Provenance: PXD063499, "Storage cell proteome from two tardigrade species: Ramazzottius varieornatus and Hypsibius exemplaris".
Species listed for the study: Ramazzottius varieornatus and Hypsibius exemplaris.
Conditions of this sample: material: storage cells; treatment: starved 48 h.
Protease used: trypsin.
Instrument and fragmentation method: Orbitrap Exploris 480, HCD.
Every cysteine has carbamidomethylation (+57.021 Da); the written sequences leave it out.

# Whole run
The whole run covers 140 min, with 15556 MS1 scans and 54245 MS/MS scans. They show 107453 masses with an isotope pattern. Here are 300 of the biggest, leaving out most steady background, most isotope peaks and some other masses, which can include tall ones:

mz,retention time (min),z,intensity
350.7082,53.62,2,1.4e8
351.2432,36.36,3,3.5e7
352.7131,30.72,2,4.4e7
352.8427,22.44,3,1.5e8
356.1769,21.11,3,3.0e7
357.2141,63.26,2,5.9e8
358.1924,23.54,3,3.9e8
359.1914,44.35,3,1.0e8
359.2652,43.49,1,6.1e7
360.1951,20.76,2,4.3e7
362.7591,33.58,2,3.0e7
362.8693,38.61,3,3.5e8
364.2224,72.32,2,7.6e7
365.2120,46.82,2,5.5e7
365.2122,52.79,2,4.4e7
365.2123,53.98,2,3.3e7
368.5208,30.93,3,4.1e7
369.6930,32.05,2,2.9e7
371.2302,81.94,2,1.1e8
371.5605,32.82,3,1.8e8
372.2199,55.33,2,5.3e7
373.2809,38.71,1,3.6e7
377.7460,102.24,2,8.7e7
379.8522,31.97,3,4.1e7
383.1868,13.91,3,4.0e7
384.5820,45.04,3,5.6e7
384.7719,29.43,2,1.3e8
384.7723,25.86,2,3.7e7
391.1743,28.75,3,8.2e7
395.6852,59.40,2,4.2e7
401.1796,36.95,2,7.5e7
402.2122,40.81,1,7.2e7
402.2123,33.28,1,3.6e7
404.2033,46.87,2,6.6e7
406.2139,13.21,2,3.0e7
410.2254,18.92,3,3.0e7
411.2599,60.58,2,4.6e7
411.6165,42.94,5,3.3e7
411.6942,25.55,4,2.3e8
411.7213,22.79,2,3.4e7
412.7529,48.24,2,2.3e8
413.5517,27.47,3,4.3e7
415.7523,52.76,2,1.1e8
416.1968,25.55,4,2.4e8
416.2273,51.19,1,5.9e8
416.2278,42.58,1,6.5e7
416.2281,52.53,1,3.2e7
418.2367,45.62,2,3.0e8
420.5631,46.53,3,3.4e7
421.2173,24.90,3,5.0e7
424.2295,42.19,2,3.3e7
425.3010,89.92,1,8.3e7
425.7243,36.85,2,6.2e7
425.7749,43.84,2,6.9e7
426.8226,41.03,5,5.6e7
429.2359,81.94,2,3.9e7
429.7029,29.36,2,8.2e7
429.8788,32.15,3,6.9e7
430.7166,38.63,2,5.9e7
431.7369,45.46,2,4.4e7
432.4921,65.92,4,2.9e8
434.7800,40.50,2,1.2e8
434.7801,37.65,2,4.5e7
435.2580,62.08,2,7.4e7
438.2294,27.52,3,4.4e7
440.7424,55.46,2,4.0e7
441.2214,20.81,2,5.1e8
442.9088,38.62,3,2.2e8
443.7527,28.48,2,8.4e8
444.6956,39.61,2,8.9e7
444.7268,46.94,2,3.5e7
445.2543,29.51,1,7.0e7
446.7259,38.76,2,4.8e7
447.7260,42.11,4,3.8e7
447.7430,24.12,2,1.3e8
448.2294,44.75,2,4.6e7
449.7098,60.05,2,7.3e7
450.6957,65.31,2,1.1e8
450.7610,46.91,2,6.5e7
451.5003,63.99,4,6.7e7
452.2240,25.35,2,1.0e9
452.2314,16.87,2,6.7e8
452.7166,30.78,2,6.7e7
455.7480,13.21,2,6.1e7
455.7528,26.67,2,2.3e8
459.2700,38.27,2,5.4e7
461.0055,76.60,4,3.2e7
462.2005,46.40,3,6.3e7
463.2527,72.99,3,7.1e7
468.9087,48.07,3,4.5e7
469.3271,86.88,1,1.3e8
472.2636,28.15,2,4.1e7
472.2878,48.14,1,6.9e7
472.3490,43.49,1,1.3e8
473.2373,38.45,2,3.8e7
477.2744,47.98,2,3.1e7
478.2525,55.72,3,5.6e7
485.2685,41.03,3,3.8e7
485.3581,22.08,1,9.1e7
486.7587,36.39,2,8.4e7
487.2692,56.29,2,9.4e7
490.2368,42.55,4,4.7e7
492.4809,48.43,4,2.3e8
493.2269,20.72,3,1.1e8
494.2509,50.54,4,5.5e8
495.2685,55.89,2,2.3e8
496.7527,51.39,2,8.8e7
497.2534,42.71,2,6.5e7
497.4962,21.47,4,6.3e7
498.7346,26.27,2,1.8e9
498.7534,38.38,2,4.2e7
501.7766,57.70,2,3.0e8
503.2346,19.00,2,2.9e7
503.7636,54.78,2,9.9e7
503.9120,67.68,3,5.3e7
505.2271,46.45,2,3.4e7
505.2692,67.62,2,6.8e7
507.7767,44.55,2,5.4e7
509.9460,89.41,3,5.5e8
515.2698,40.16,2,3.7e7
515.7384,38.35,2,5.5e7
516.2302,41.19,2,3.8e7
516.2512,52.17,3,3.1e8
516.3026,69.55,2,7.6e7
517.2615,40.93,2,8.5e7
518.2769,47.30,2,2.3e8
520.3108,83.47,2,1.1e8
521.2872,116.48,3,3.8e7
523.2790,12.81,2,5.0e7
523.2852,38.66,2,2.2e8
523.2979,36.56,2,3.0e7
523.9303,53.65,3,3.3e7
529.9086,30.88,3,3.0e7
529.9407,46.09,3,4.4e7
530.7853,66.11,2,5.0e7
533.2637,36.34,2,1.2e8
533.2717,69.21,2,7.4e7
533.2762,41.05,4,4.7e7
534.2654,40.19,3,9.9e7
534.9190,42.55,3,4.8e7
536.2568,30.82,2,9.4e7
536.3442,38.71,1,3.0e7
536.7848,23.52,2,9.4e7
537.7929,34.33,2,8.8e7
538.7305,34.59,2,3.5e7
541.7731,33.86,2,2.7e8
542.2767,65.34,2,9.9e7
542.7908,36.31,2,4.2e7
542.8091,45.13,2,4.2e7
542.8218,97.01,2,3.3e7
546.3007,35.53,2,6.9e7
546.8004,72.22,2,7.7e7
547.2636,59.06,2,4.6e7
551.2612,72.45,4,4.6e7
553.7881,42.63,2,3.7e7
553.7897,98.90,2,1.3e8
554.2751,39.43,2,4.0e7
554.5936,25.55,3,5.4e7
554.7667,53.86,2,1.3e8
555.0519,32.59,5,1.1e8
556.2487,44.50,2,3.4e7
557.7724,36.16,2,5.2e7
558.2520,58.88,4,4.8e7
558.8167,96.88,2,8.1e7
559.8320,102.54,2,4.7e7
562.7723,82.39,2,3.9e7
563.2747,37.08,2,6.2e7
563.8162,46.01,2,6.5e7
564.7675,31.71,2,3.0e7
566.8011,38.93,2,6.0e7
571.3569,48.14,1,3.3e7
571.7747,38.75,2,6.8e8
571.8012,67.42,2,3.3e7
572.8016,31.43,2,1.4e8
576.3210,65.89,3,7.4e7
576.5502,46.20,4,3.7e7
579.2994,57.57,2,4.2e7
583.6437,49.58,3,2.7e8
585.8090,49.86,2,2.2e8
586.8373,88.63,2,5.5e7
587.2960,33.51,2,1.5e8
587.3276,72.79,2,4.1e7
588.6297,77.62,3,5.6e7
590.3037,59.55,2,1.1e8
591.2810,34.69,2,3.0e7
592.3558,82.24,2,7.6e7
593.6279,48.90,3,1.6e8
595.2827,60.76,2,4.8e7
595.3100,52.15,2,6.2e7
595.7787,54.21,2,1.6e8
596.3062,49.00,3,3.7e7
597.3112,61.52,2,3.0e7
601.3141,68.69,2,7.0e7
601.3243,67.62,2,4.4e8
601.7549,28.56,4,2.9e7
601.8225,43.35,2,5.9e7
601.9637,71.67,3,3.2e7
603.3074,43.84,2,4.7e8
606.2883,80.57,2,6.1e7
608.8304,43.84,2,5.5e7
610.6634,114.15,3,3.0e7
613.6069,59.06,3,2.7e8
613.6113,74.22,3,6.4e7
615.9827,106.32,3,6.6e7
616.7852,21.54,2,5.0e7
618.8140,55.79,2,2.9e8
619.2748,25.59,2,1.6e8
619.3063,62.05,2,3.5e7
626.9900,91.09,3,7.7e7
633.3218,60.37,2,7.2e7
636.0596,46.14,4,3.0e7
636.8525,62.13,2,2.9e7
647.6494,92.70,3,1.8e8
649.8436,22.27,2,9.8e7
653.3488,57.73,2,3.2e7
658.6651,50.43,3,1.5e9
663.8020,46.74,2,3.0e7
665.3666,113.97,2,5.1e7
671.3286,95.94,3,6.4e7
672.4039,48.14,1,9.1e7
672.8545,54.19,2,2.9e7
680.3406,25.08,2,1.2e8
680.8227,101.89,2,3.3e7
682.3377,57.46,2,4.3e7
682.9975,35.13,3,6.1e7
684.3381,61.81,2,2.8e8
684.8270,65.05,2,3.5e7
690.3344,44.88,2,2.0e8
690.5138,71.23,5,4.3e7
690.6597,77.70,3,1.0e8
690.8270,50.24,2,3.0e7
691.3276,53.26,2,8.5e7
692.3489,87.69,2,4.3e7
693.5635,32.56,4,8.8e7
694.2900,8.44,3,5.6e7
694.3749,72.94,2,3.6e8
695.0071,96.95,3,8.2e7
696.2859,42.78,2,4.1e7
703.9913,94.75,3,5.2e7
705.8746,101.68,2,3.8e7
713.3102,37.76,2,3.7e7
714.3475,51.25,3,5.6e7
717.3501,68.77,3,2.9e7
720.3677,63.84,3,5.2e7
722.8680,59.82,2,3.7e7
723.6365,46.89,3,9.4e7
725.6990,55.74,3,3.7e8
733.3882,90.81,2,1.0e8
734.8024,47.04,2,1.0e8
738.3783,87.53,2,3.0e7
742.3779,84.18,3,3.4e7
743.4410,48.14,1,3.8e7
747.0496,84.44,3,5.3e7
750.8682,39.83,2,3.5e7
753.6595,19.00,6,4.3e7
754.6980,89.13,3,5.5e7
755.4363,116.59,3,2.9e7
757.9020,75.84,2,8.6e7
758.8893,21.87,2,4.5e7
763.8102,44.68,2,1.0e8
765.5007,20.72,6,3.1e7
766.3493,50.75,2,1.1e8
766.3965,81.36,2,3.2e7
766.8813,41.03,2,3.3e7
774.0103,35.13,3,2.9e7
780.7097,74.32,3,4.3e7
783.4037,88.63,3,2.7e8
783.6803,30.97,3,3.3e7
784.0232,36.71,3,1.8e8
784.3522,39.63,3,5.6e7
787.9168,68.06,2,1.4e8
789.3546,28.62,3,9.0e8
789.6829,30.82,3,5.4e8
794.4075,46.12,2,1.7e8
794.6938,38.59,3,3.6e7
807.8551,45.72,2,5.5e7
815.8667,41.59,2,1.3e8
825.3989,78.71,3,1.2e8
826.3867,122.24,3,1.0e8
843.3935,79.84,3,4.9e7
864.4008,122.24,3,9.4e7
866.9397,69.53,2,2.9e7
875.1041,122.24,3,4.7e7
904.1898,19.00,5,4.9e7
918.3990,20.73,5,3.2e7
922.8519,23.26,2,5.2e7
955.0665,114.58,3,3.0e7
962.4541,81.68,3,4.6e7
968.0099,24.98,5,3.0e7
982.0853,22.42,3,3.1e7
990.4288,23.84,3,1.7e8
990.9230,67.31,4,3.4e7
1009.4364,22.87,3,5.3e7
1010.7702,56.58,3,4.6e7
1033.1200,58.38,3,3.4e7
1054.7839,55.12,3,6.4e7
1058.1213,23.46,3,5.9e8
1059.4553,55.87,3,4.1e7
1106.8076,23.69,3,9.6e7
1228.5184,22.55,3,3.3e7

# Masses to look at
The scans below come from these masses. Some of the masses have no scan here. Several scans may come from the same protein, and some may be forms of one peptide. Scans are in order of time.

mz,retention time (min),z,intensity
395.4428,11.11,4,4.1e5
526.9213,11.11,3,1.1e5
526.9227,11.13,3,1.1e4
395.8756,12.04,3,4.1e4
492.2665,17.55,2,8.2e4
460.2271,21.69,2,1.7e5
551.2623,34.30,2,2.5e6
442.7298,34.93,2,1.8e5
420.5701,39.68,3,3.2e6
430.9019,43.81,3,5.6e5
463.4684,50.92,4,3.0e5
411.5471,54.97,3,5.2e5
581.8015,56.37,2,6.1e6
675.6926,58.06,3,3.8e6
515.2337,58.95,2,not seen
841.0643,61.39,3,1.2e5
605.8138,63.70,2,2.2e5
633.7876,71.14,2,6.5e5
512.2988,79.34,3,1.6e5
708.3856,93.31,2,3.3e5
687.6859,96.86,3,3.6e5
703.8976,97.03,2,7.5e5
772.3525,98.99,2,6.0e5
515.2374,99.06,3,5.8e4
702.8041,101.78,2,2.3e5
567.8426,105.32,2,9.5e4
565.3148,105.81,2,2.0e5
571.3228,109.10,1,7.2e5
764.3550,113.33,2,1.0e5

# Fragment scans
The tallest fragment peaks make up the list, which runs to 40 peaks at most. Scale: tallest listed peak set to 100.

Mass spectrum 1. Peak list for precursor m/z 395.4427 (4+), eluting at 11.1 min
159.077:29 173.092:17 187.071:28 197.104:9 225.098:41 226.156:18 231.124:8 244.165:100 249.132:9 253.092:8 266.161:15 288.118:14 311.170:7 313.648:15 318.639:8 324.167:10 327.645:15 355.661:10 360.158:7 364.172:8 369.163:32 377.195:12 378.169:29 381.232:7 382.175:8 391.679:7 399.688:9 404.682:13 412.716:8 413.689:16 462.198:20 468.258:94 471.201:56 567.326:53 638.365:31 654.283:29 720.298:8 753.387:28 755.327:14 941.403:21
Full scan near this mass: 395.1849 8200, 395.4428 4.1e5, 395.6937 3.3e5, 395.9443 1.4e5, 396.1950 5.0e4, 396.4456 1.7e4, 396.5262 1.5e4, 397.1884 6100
Call: KHDSGETADAVSHPK
Posterior probability: 99%
Fragment annotation: [(159.08, "GE-CO internal"), (173.09, "TA internal"), (187.07, "GE internal"), (197.10, "SH-CO internal"), (225.10, "SH internal"), (226.16, "y2-H2O"), (244.17, "y2"), (249.13, "b2-NH3"), (253.09, "HD internal"), (266.16, "b2"), (288.12, "GET internal"), (311.17, "y6-NH3^2+"), (318.64, "b6-H2O^2+"), (324.17, "VSH internal"), (327.65, "b6^2+"), (369.16, "b7-H2O^2+"), (377.20, "y7^2+"), (378.17, "b7^2+"), (404.68, "b8-H2O^2+"), (412.72, "y8^2+"), (413.69, "b8^2+"), (462.20, "b9-H2O^2+"), (468.26, "y4"), (471.20, "b9^2+"), (567.33, "y5"), (638.37, "y6"), (654.28, "b6"), (753.39, "y7"), (755.33, "b7"), (941.40, "b9")]

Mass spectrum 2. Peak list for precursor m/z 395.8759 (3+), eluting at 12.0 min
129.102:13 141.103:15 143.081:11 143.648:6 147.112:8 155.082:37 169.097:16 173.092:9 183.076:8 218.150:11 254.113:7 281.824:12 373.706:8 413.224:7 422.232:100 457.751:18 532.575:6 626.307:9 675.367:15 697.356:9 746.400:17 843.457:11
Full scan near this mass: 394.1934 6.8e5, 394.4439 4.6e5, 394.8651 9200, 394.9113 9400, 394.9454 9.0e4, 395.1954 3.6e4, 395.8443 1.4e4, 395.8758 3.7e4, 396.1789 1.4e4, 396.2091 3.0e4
Call: EAAAPAAKEEAK
Posterior probability: 99%
Fragment annotation: [(129.10, "y1-H2O"), (141.10, "AP-CO internal"), (143.08, "AA internal"), (147.11, "y1"), (169.10, "AP internal"), (173.09, "a2"), (183.08, "b2-H2O"), (218.15, "y2"), (254.11, "b3-H2O"), (373.71, "y7^2+"), (413.22, "y8-H2O^2+"), (422.23, "y8^2+"), (457.75, "y9^2+"), (675.37, "y6"), (746.40, "y7"), (843.46, "y8")]

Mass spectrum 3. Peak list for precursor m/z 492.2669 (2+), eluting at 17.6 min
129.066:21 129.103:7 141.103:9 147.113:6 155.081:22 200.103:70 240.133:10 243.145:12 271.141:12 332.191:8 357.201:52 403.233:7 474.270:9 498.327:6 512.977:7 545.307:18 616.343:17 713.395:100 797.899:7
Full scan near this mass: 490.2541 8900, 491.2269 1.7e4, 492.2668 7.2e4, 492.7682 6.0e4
Call: GAAAPAAAAGGAK
Posterior probability: 99%
Fragment annotation: [(129.07, "b2"), (129.10, "y1-H2O"), (147.11, "y1"), (200.10, "b3"), (240.13, "AAP internal"), (243.15, "a4"), (271.14, "b4"), (332.19, "y4"), (357.20, "y9^2+"), (403.23, "y5"), (474.27, "y6"), (545.31, "y7"), (616.34, "y8"), (713.40, "y9")]

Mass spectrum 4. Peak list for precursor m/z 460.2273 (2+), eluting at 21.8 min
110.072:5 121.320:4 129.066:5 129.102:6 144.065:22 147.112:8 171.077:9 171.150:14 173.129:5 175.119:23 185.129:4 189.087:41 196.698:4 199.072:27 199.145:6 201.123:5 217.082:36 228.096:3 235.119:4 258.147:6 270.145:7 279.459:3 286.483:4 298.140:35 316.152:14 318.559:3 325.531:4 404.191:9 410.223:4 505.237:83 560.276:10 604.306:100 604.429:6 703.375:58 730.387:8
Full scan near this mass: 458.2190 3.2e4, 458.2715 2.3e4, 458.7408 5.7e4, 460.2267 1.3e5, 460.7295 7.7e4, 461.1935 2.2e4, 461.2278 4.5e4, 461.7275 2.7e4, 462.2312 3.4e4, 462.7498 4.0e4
Call: DTVVTNDR
Posterior probability: 99%
Fragment annotation: [(171.15, "VV-CO internal"), (173.13, "TV-CO internal"), (175.12, "y1"), (189.09, "a2"), (199.07, "b2-H2O"), (199.15, "VV internal"), (201.12, "TV internal"), (217.08, "b2"), (298.14, "b3-H2O"), (316.15, "b3"), (404.19, "y3"), (505.24, "y4"), (604.31, "y5"), (703.38, "y6")]

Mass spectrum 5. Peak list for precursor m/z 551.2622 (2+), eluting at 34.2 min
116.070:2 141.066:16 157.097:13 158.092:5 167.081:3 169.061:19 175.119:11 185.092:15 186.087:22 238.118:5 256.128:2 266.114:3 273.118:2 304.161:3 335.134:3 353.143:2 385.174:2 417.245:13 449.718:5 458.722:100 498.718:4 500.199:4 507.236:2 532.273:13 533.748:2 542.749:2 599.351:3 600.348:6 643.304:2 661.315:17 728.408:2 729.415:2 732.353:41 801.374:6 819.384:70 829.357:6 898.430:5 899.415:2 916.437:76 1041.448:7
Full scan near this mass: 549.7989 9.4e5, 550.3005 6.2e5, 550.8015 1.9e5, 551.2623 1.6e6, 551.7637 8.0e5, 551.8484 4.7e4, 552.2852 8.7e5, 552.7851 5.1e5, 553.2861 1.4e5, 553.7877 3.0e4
Call: ANPSAEDIER
Posterior probability: 99%
Fragment annotation: [(157.10, "PS-CO internal"), (158.09, "a2"), (167.08, "PS-H2O internal"), (169.06, "b2-NH3"), (175.12, "y1"), (185.09, "PS internal"), (186.09, "b2"), (238.12, "PSA-H2O internal"), (256.13, "PSA internal"), (266.11, "b3-NH3"), (304.16, "y2"), (353.14, "b4-NH3"), (385.17, "PSAE internal"), (417.25, "y3"), (449.72, "y8-H2O^2+"), (458.72, "y8^2+"), (500.20, "PSAED internal"), (532.27, "y4"), (542.75, "precursor-NH3^2+"), (643.30, "y5-H2O"), (661.32, "y5"), (732.35, "y6"), (801.37, "y7-H2O"), (819.38, "y7"), (898.43, "y8-H2O"), (899.42, "y8-NH3"), (916.44, "y8")]

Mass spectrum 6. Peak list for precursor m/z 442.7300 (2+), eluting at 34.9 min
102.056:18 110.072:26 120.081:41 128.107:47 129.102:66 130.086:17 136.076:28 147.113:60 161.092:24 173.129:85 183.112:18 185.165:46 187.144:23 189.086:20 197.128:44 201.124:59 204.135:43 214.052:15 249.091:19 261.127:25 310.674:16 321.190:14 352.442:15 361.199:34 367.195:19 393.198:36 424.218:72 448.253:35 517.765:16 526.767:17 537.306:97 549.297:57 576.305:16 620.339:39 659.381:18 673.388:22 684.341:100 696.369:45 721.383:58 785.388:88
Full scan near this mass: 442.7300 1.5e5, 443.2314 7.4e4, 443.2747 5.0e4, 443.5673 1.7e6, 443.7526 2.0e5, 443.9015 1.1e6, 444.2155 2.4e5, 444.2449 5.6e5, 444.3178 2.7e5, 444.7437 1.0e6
Call: VTM(ox)LGYGK
Posterior probability: 99%
Fragment annotation: [(129.10, "y1-H2O"), (130.09, "y1-NH3"), (136.08, "imm Y"), (147.11, "y1"), (173.13, "a2"), (183.11, "b2-H2O"), (201.12, "b2"), (204.14, "y2"), (249.09, "TM(ox) internal"), (261.13, "M(ox)L internal"), (361.20, "y7-CH4SO^2+"), (367.20, "y3"), (393.20, "y7^2+"), (424.22, "y4"), (537.31, "y5"), (620.34, "y6-CH4SO"), (684.34, "y6"), (785.39, "y7")]

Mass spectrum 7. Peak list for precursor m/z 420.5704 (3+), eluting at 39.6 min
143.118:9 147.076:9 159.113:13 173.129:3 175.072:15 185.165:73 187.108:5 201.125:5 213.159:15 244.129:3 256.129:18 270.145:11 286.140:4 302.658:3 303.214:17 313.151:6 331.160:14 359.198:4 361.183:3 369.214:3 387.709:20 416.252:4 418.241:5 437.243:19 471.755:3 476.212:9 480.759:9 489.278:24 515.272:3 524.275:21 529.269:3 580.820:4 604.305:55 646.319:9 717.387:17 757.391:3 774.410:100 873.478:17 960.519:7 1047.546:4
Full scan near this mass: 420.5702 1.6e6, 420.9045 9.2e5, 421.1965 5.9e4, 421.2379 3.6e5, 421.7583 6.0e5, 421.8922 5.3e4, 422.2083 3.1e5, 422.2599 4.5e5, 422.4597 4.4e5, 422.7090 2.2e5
Call: VLSSVGIDADRK
Posterior probability: 99%
Fragment annotation: [(147.08, "SS-CO internal"), (159.11, "SV-CO internal"), (173.13, "LS-CO internal"), (175.07, "SS internal"), (185.17, "a2"), (187.11, "SV internal"), (201.13, "LS internal"), (213.16, "b2"), (244.13, "SVG internal"), (286.14, "GID internal"), (302.66, "y5^2+"), (303.21, "y2"), (331.16, "SSVG internal"), (359.20, "y6^2+"), (369.21, "b4-H2O"), (387.71, "y7^2+"), (418.24, "y3"), (437.24, "y8^2+"), (471.76, "y9-H2O^2+"), (480.76, "y9^2+"), (489.28, "y4"), (515.27, "y10-H2O^2+"), (524.28, "y10^2+"), (580.82, "y11^2+"), (604.31, "y5"), (717.39, "y6"), (757.39, "y7-NH3"), (774.41, "y7"), (873.48, "y8"), (960.52, "y9"), (1047.55, "y10")]

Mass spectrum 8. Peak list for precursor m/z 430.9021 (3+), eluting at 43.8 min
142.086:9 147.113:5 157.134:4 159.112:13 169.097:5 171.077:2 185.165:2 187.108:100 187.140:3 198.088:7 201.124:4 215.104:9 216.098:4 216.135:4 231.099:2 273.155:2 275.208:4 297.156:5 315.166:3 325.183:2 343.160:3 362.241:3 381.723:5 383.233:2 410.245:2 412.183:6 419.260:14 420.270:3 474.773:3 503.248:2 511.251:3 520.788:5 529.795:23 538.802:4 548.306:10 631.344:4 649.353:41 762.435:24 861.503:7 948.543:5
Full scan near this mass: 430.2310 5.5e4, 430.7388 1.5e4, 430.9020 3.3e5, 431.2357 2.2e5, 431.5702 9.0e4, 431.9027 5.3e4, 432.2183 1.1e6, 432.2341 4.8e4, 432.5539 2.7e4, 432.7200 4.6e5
Call: DVQSVITEGSKK
Posterior probability: 99%
Fragment annotation: [(147.11, "y1"), (187.11, "a2"), (198.09, "QS-H2O internal"), (215.10, "b2"), (216.10, "QS internal"), (216.14, "SK internal"), (231.10, "TE internal"), (273.16, "GSK internal"), (275.21, "y2"), (315.17, "a3"), (325.18, "y6^2+"), (343.16, "b3"), (362.24, "y3"), (381.72, "y7^2+"), (412.18, "b4-H2O"), (419.26, "y4"), (474.77, "y9^2+"), (511.25, "b5-H2O"), (529.80, "y10-H2O^2+"), (538.80, "y10^2+"), (548.31, "y5"), (631.34, "y6-H2O"), (649.35, "y6"), (762.44, "y7"), (861.50, "y8"), (948.54, "y9")]

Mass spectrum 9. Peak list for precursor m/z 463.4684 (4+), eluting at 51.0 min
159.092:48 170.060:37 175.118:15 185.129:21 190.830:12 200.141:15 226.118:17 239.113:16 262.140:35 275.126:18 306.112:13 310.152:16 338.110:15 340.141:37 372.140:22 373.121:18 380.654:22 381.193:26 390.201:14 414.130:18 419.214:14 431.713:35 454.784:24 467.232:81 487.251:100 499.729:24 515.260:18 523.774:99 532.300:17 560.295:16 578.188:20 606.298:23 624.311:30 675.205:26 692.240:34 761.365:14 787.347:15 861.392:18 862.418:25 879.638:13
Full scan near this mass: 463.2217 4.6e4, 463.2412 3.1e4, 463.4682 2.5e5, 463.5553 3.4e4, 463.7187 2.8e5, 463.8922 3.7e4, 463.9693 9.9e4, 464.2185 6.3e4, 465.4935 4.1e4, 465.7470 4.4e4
Call: WDEM(ox)NILATHHPQDK
Posterior probability: 99%
Fragment annotation: [(159.09, "imm W"), (185.13, "LA internal"), (226.12, "PQ internal"), (239.11, "TH internal"), (262.14, "y2"), (275.13, "HH internal"), (310.15, "ATH internal"), (381.19, "y6^2+"), (390.20, "y3"), (431.71, "y7^2+"), (467.23, "y8^2+"), (487.25, "y4"), (515.26, "y9-NH3^2+"), (523.77, "y9^2+"), (578.19, "b4"), (606.30, "y5-H2O"), (624.31, "y5"), (675.21, "b5-NH3"), (692.24, "b5"), (761.37, "y6"), (862.42, "y7")]

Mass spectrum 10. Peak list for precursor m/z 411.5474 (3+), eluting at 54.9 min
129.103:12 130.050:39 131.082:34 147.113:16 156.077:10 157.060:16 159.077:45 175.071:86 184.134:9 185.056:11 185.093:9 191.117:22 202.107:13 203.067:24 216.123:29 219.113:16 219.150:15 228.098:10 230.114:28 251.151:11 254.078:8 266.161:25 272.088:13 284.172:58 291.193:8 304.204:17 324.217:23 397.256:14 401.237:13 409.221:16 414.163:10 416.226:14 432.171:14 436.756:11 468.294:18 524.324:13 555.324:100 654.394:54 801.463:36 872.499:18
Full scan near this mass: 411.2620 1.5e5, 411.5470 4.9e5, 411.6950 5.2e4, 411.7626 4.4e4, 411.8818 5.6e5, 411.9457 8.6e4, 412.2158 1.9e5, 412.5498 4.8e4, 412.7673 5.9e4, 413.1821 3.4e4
Call: DSSAAFVSAIHK
Posterior probability: 99%
Fragment annotation: [(129.10, "y1-H2O"), (131.08, "SA-CO internal"), (147.11, "y1"), (159.08, "SA internal"), (175.07, "a2"), (185.06, "b2-H2O"), (191.12, "AF-CO internal"), (203.07, "b2"), (219.11, "AF internal"), (230.11, "SAA internal"), (251.15, "IH internal"), (266.16, "y2-H2O"), (272.09, "b3-H2O"), (284.17, "y2"), (397.26, "y3"), (401.24, "y7^2+"), (409.22, "SAIH internal"), (414.16, "b5-H2O"), (432.17, "b5"), (436.76, "y8^2+"), (468.29, "y4"), (555.32, "y5"), (654.39, "y6"), (801.46, "y7"), (872.50, "y8")]

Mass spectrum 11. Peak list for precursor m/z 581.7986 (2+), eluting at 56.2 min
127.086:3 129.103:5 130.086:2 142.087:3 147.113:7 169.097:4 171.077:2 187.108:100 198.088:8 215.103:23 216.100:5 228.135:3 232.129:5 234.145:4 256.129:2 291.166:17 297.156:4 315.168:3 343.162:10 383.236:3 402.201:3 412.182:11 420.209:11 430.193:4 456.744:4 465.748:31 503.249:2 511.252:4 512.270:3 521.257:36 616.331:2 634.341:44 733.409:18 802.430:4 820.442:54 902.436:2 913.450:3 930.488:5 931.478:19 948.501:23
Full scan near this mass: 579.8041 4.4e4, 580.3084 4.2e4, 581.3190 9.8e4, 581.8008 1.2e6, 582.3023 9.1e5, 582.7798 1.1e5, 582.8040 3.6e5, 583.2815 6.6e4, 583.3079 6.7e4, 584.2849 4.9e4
Against scan 8, the neutral mass is about 128.10 Da lighter. The peaks in common include that scan's b2, b3 and y1. Moved by the same mass: scan 8's y3 to 234.15 (y2 here), y4 to 291.17 (y3 here), y5 to 420.21 (y4 here), y6 to 521.26 (y5 here), y7 to 634.34 (y6 here).
Call: DVQSVITEGSK
Posterior probability: 90%
Fragment annotation: [(129.10, "y1-H2O"), (130.09, "y1-NH3"), (147.11, "y1"), (187.11, "a2"), (198.09, "QS-H2O internal"), (215.10, "b2"), (216.10, "QS internal"), (228.14, "VQ internal"), (234.15, "y2"), (291.17, "y3"), (315.17, "a3"), (343.16, "b3"), (402.20, "y4-H2O"), (412.18, "b4-H2O"), (420.21, "y4"), (430.19, "b4"), (465.75, "y9-H2O^2+"), (503.25, "y5-H2O"), (511.25, "b5-H2O"), (521.26, "y5"), (616.33, "y6-H2O"), (634.34, "y6"), (733.41, "y7"), (802.43, "y8-H2O"), (820.44, "y8"), (930.49, "y9-H2O"), (931.48, "y9-NH3"), (948.50, "y9")]

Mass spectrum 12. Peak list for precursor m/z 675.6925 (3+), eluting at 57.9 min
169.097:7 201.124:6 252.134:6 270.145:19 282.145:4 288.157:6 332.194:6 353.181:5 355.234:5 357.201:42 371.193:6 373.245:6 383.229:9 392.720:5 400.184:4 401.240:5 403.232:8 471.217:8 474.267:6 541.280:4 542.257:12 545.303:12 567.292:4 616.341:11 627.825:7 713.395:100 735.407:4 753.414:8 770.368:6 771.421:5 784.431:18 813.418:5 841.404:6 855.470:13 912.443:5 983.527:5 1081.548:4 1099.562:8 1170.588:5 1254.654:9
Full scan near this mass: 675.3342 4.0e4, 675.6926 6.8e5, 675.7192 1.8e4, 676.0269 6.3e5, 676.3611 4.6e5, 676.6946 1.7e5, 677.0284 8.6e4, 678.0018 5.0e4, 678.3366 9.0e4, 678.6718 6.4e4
Compared with scan 3, the neutral mass is about 1041.54 Da heavier. Recurring here: scan 3's y4, y5, y6, y7, y8, y9 and y9^2+. Moved by the same mass: that scan's b2 to 1170.59 (b13 here).
Call: LSSLPTTAPSSGAAAPAAAAGGAK
Posterior probability: 99%
Fragment annotation: [(169.10, "AP internal"), (201.12, "b2"), (270.15, "b3-H2O"), (288.16, "b3"), (332.19, "y4"), (357.20, "y9^2+"), (371.19, "PTTA internal"), (373.25, "a4"), (383.23, "b4-H2O"), (392.72, "y10^2+"), (400.18, "PSSGA internal"), (401.24, "b4"), (403.23, "y5"), (471.22, "PSSGAA internal"), (474.27, "y6"), (545.30, "y7"), (616.34, "y8"), (627.83, "y16^2+"), (713.40, "y9"), (753.41, "b8-H2O"), (771.42, "b8"), (784.43, "y10"), (855.47, "y11"), (983.53, "y13"), (1081.55, "b12-H2O"), (1099.56, "b12"), (1170.59, "b13"), (1254.65, "y16")]

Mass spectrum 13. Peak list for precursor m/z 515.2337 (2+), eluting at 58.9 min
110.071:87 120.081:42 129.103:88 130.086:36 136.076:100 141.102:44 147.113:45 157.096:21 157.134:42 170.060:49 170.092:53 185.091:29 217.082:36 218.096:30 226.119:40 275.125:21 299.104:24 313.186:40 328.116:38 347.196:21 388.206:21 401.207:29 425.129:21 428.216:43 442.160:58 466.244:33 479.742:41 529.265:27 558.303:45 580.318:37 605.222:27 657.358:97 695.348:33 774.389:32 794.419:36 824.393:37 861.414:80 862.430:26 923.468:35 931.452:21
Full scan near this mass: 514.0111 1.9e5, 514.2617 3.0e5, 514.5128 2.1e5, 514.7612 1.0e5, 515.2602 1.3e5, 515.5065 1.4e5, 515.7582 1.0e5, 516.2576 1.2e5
Call: no reliable match

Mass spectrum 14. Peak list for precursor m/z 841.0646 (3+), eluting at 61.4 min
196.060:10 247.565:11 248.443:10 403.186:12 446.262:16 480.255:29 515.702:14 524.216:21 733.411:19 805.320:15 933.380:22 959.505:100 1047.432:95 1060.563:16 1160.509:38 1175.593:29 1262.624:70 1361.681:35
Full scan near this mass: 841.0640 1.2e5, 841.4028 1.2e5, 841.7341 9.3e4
Call: KTDESDEQNIVSDTPETSVAEVK
Posterior probability: 90%
Fragment annotation: [(403.19, "VSDT internal"), (446.26, "y4"), (480.26, "y9^2+"), (515.70, "b9-NH3^2+"), (524.22, "b9^2+"), (733.41, "y7"), (805.32, "b7"), (933.38, "b8"), (959.51, "y9"), (1047.43, "b9"), (1060.56, "y10"), (1160.51, "b10"), (1175.59, "y11"), (1262.62, "y12"), (1361.68, "y13")]

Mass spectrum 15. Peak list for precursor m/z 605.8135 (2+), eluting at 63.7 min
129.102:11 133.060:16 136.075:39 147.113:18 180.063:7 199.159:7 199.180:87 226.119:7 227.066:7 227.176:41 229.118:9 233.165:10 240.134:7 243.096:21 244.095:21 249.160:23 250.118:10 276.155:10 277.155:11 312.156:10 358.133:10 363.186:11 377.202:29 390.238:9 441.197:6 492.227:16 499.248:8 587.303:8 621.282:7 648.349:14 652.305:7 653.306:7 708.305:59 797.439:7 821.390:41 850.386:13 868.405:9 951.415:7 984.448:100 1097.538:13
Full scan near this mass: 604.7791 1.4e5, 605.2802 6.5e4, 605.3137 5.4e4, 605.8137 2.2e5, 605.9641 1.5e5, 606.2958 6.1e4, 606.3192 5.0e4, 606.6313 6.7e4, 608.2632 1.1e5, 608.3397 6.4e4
Call: LLYLSEESEK
Posterior probability: 99%
Fragment annotation: [(129.10, "y1-H2O"), (136.08, "imm Y"), (147.11, "y1"), (199.18, "a2"), (227.18, "b2"), (249.16, "LY-CO internal"), (276.16, "y2"), (277.16, "LY internal"), (363.19, "y3"), (390.24, "b3"), (492.23, "y4"), (708.31, "y6"), (821.39, "y7"), (984.45, "y8"), (1097.54, "y9")]

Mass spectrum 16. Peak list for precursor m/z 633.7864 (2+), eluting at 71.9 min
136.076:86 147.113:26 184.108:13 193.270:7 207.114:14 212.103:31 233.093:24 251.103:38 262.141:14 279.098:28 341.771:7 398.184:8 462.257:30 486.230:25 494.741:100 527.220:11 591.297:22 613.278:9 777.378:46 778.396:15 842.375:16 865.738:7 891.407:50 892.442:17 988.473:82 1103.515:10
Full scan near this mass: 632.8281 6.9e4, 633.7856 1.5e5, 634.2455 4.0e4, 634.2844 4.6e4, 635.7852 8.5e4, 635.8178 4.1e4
Call: YDPNWESLDK
Posterior probability: 99%
Fragment annotation: [(136.08, "imm Y"), (147.11, "y1"), (184.11, "PN-CO internal"), (212.10, "PN internal"), (251.10, "a2"), (262.14, "y2"), (279.10, "b2"), (398.18, "PNW internal"), (462.26, "y4"), (486.23, "y8-NH3^2+"), (494.74, "y8^2+"), (591.30, "y5"), (777.38, "y6"), (988.47, "y8")]

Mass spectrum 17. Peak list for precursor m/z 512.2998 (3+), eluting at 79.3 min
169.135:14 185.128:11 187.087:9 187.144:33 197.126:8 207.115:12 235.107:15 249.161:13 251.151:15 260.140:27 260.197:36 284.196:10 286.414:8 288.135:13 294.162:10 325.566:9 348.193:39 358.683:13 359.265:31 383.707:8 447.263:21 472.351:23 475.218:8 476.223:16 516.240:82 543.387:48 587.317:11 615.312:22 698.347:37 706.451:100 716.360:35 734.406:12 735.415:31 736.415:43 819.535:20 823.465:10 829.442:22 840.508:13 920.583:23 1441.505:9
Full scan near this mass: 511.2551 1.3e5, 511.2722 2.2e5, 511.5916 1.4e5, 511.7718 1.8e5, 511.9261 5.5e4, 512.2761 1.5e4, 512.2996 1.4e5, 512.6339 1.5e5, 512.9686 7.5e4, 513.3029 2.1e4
Call: KTGNDVTIYAIVLK
Posterior probability: 99%
Fragment annotation: [(185.13, "AI internal"), (235.11, "YA internal"), (260.20, "y2"), (284.20, "AIV internal"), (348.19, "IYA internal"), (358.68, "b7^2+"), (359.27, "y3"), (447.26, "YAIV internal"), (472.35, "y4"), (516.24, "b5"), (543.39, "y5"), (587.32, "a6"), (615.31, "b6"), (698.35, "b7-H2O"), (706.45, "y6"), (716.36, "b7"), (819.54, "y7"), (829.44, "b8"), (920.58, "y8")]

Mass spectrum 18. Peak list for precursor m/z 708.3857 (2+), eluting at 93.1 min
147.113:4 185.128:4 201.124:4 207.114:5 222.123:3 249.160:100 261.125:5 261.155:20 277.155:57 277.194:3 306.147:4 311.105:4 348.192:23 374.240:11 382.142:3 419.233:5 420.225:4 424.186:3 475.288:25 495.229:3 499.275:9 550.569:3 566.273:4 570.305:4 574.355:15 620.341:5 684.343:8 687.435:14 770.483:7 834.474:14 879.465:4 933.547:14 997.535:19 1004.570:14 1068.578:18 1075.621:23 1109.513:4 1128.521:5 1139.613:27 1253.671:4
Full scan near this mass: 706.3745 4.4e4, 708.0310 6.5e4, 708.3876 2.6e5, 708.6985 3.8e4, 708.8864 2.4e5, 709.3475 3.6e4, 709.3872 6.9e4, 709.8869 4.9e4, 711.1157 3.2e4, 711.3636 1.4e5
Call: YLAAYM(ox)LVTLGGK
Posterior probability: 99%
Fragment annotation: [(147.11, "y1"), (185.13, "LA internal"), (201.12, "VT internal"), (249.16, "a2"), (261.13, "M(ox)L internal"), (261.16, "y3"), (277.16, "b2"), (306.15, "AAY internal"), (311.11, "YM(ox) internal"), (348.19, "b3"), (374.24, "y4"), (382.14, "AYM(ox) internal"), (419.23, "b4"), (475.29, "y5"), (495.23, "AYM(ox)L internal"), (499.28, "y9^2+"), (570.31, "y11^2+"), (574.36, "y6"), (687.44, "y7"), (834.47, "y8"), (933.55, "y9-CH4SO"), (997.54, "y9"), (1068.58, "y10"), (1075.62, "y11-CH4SO"), (1139.61, "y11")]

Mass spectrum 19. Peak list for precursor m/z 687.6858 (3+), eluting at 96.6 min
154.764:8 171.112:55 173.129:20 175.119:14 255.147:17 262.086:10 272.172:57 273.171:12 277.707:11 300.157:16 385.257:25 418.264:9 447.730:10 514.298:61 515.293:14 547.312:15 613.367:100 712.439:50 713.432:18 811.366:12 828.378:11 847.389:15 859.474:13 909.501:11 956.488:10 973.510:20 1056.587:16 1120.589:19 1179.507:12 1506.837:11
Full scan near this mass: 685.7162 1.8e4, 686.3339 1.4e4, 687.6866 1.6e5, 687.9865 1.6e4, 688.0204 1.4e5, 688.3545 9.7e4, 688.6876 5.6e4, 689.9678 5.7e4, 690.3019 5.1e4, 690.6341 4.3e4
Call: AVEANANTGIFNM(ox)VVEIPR
Posterior probability: 99%
Fragment annotation: [(171.11, "b2"), (175.12, "y1"), (255.15, "y2-NH3"), (262.09, "NM(ox) internal"), (272.17, "y2"), (300.16, "b3"), (385.26, "y3"), (514.30, "y4"), (613.37, "y5"), (712.44, "y6"), (811.37, "b9-NH3"), (828.38, "b9"), (859.47, "y7"), (956.49, "y8-NH3"), (973.51, "y8"), (1056.59, "y9-CH4SO"), (1120.59, "y9")]

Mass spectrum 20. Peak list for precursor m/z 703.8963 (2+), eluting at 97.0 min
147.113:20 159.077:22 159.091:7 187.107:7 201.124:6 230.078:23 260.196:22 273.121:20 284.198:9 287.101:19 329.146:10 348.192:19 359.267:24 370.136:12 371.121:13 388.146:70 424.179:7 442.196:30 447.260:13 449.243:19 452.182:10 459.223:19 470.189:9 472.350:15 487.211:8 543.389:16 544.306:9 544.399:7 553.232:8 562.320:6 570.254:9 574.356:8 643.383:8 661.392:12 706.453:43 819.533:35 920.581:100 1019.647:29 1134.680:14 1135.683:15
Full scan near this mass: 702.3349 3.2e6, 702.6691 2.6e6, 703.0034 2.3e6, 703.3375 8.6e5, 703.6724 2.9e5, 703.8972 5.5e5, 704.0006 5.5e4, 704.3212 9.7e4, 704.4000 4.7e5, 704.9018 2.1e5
Against scan 17, this peptide measures about 128.10 Da lighter. The peaks in common include that scan's y2, y3, y4, y5, y6, y7 and y8. Moved by the same mass: scan 17's b5 to 388.15 (b4 here), b6 to 487.21 (b5 here).
Call: TGNDVTIYAIVLK
Posterior probability: 99%
Fragment annotation: [(147.11, "y1"), (159.08, "b2"), (201.12, "VT internal"), (230.08, "ND internal"), (260.20, "y2"), (273.12, "b3"), (284.20, "AIV internal"), (287.10, "GND internal"), (329.15, "NDV internal"), (348.19, "IYA internal"), (359.27, "y3"), (370.14, "b4-H2O"), (371.12, "b4-NH3"), (388.15, "b4"), (447.26, "YAIV internal"), (449.24, "TIYA internal"), (459.22, "a5"), (470.19, "b5-NH3"), (472.35, "y4"), (487.21, "b5"), (543.39, "y5"), (570.25, "b6-H2O"), (706.45, "y6"), (819.53, "y7"), (920.58, "y8"), (1019.65, "y9"), (1134.68, "y10"), (1135.68, "y10 13C")]

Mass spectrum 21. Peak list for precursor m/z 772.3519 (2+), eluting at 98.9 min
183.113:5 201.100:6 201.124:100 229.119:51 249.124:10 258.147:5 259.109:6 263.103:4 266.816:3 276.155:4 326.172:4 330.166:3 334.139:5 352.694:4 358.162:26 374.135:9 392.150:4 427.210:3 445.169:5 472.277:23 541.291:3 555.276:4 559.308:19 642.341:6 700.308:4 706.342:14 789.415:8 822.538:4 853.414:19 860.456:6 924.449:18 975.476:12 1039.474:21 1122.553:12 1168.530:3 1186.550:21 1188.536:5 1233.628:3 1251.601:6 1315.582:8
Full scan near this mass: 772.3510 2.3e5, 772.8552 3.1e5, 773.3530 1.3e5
Call: DLEFDAFM(ox)SPVEK
Posterior probability: 99%
Fragment annotation: [(201.12, "a2"), (229.12, "b2"), (258.15, "y2-H2O"), (263.10, "FD internal"), (276.16, "y2"), (326.17, "PVE internal"), (330.17, "a3"), (334.14, "FDA internal"), (358.16, "b3"), (427.21, "y7^2+"), (472.28, "y4"), (541.29, "y5-H2O"), (559.31, "y5"), (642.34, "y6-CH4SO"), (706.34, "y6"), (789.42, "y7-CH4SO"), (853.41, "y7"), (860.46, "y8-CH4SO"), (924.45, "y8"), (975.48, "y9-CH4SO"), (1039.47, "y9"), (1122.55, "y10-CH4SO"), (1168.53, "y10-H2O"), (1186.55, "y10"), (1315.58, "y11")]

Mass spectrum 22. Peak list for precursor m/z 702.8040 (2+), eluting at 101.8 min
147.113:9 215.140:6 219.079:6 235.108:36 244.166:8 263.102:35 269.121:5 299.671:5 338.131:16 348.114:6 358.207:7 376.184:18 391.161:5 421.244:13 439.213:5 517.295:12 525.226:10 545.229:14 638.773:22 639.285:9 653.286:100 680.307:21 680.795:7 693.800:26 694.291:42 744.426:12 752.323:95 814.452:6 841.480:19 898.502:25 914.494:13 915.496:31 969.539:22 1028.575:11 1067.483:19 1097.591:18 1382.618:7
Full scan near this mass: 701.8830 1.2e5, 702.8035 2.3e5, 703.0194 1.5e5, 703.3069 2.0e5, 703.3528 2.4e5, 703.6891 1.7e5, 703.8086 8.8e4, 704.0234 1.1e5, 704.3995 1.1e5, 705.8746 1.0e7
Call: none found

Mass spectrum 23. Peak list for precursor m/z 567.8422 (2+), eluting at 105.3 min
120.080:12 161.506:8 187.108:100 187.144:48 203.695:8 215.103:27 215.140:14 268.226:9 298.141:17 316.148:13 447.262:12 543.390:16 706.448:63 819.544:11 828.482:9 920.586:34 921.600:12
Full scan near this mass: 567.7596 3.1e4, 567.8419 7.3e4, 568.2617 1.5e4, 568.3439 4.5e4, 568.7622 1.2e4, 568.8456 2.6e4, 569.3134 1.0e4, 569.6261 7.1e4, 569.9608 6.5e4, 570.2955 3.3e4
Relative to scan 20, this peptide measures about 272.11 Da lighter. The peaks in common include scan 20's y5, y6, y7 and y8. Moved by the same mass: that scan's b5 to 215.10 (b2 here).
Call: DVTIYAIVLK
Posterior probability: 90%
Fragment annotation: [(187.11, "a2"), (187.14, "TI-CO internal"), (215.10, "b2"), (215.14, "TI internal"), (298.14, "b3-H2O"), (316.15, "b3"), (447.26, "YAIV internal"), (543.39, "y5"), (706.45, "y6"), (819.54, "y7"), (920.59, "y8")]

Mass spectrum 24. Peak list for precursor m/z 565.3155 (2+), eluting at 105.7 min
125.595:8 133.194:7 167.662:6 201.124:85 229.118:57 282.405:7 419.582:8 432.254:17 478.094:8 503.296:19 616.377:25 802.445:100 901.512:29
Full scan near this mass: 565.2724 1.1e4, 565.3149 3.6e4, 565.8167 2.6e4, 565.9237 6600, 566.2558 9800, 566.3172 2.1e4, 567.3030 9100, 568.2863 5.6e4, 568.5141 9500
Call: DLVGELASAVR
Posterior probability: 99%
Fragment annotation: [(201.12, "a2"), (229.12, "b2"), (432.25, "y4"), (503.30, "y5"), (616.38, "y6"), (802.45, "y8"), (901.51, "y9")]

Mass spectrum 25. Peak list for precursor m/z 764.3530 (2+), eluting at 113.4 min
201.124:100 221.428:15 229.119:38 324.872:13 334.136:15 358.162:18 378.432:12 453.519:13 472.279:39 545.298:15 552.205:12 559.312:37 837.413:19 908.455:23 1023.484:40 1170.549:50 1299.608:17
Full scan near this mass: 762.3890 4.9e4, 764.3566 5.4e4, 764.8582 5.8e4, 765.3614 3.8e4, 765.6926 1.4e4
Relative to scan 21, the neutral mass is about 16.00 Da lighter. Shared peaks include that scan's b2, b3, y4 and y5. Moved by the same mass: that scan's y7 to 837.41, y8 to 908.46, y9 to 1023.48, y10 to 1170.55, y11 to 1299.61.
Call: DLEFDAFMSPVEK
Posterior probability: 99%
Fragment annotation: [(201.12, "a2"), (229.12, "b2"), (358.16, "b3"), (472.28, "y4"), (559.31, "y5"), (837.41, "y7"), (908.46, "y8"), (1023.48, "y9"), (1170.55, "y10"), (1299.61, "y11")]

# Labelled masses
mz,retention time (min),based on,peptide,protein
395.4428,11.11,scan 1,KHDSGETADAVSHPK,Protein phosphatase inhibitor 2 (A0A1D1UQY3)
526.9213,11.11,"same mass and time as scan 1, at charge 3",KHDSGETADAVSHPK,Protein phosphatase inhibitor 2 (A0A1D1UQY3)
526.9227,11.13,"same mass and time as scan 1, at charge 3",KHDSGETADAVSHPK,Protein phosphatase inhibitor 2 (A0A1D1UQY3)
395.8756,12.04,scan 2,EAAAPAAKEEAK,Large ribosomal subunit protein P2 (A0A1D1VVY6)
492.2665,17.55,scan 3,GAAAPAAAAGGAK,Large ribosomal subunit protein P2 (A0A1D1VVY6)
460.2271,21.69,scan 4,DTVVTNDR,Putative alpha-L-fucosidase (A0A1D1UT51)
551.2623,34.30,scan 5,ANPSAEDIER,Large ribosomal subunit protein P2 (A0A1D1VVY6)
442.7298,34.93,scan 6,VTM(ox)LGYGK,Putative alpha-L-fucosidase (A0A1D1UT51)
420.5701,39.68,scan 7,VLSSVGIDADRK,Large ribosomal subunit protein P2 (A0A1D1VVY6)
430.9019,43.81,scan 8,DVQSVITEGSKK,Large ribosomal subunit protein P2 (A0A1D1VVY6)
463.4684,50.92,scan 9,WDEM(ox)NILATHHPQDK,Protein phosphatase inhibitor 2 (A0A1D1UQY3)
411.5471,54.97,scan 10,DSSAAFVSAIHK,Eukaryotic translation initiation factor 3 subunit H (A0A1D1VQ34)
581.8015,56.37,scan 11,DVQSVITEGSK,Large ribosomal subunit protein P2 (A0A1D1VVY6)
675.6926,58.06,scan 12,LSSLPTTAPSSGAAAPAAAAGGAK,Large ribosomal subunit protein P2 (A0A1D1VVY6)
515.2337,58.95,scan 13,unknown,-
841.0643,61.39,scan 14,KTDESDEQNIVSDTPETSVAEVK,Inorganic pyrophosphatase (A0A1D1VNK3)
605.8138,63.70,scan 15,LLYLSEESEK,cox2
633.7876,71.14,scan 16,YDPNWESLDK,Putative alpha-L-fucosidase (A0A1D1UT51)
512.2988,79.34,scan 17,KTGNDVTIYAIVLK,Putative alpha-L-fucosidase (A0A1D1UT51)
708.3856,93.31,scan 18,YLAAYM(ox)LVTLGGK,Large ribosomal subunit protein P2 (A0A1D1VVY6)
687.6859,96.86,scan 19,AVEANANTGIFNM(ox)VVEIPR,Inorganic pyrophosphatase (A0A1D1VNK3)
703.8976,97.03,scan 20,TGNDVTIYAIVLK,Putative alpha-L-fucosidase (A0A1D1UT51)
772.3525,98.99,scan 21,DLEFDAFM(ox)SPVEK,cox2
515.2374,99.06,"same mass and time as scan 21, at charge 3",DLEFDAFM(ox)SPVEK,cox2
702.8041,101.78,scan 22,unknown,-
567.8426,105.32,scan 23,DVTIYAIVLK,Putative alpha-L-fucosidase (A0A1D1UT51)
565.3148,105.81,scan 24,DLVGELASAVR,Putative alpha-L-fucosidase (A0A1D1UT51)
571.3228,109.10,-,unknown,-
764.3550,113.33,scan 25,DLEFDAFMSPVEK,cox2

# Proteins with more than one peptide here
- Scans 1 and 9: 2 peptides of Protein phosphatase inhibitor 2 (RvY_03281-1, A0A1D1UQY3). These scans cover residues 16-30 and 42-56 of its 186 residues.
- Scans 2, 3, 5, 7, 8, 11, 12 and 18: 8 peptides of Large ribosomal subunit protein P2 (RvY_15730-1, A0A1D1VVY6). These scans cover residues 3-37 and 50-97 of its 116 residues.
- Scans 4, 6, 16, 17, 20, 23 and 24: 7 peptides of Putative alpha-L-fucosidase (RvY_02084-1, A0A1D1UT51). These scans cover residues 30-39, 156-166, 251-258, 386-399 and 424-431 of its 501 residues.
- Scans 14 and 19: 2 peptides of Inorganic pyrophosphatase (RvY_10996-1, A0A1D1VNK3). These scans cover residues 44-62 and 305-327 of its 659 residues.
- Scans 15, 21 and 25: 2 peptides of Cytochrome c oxidase subunit 2 (cox2, A0A1C9ZP12). These scans cover residues 83-92 and 115-127 of its 227 residues.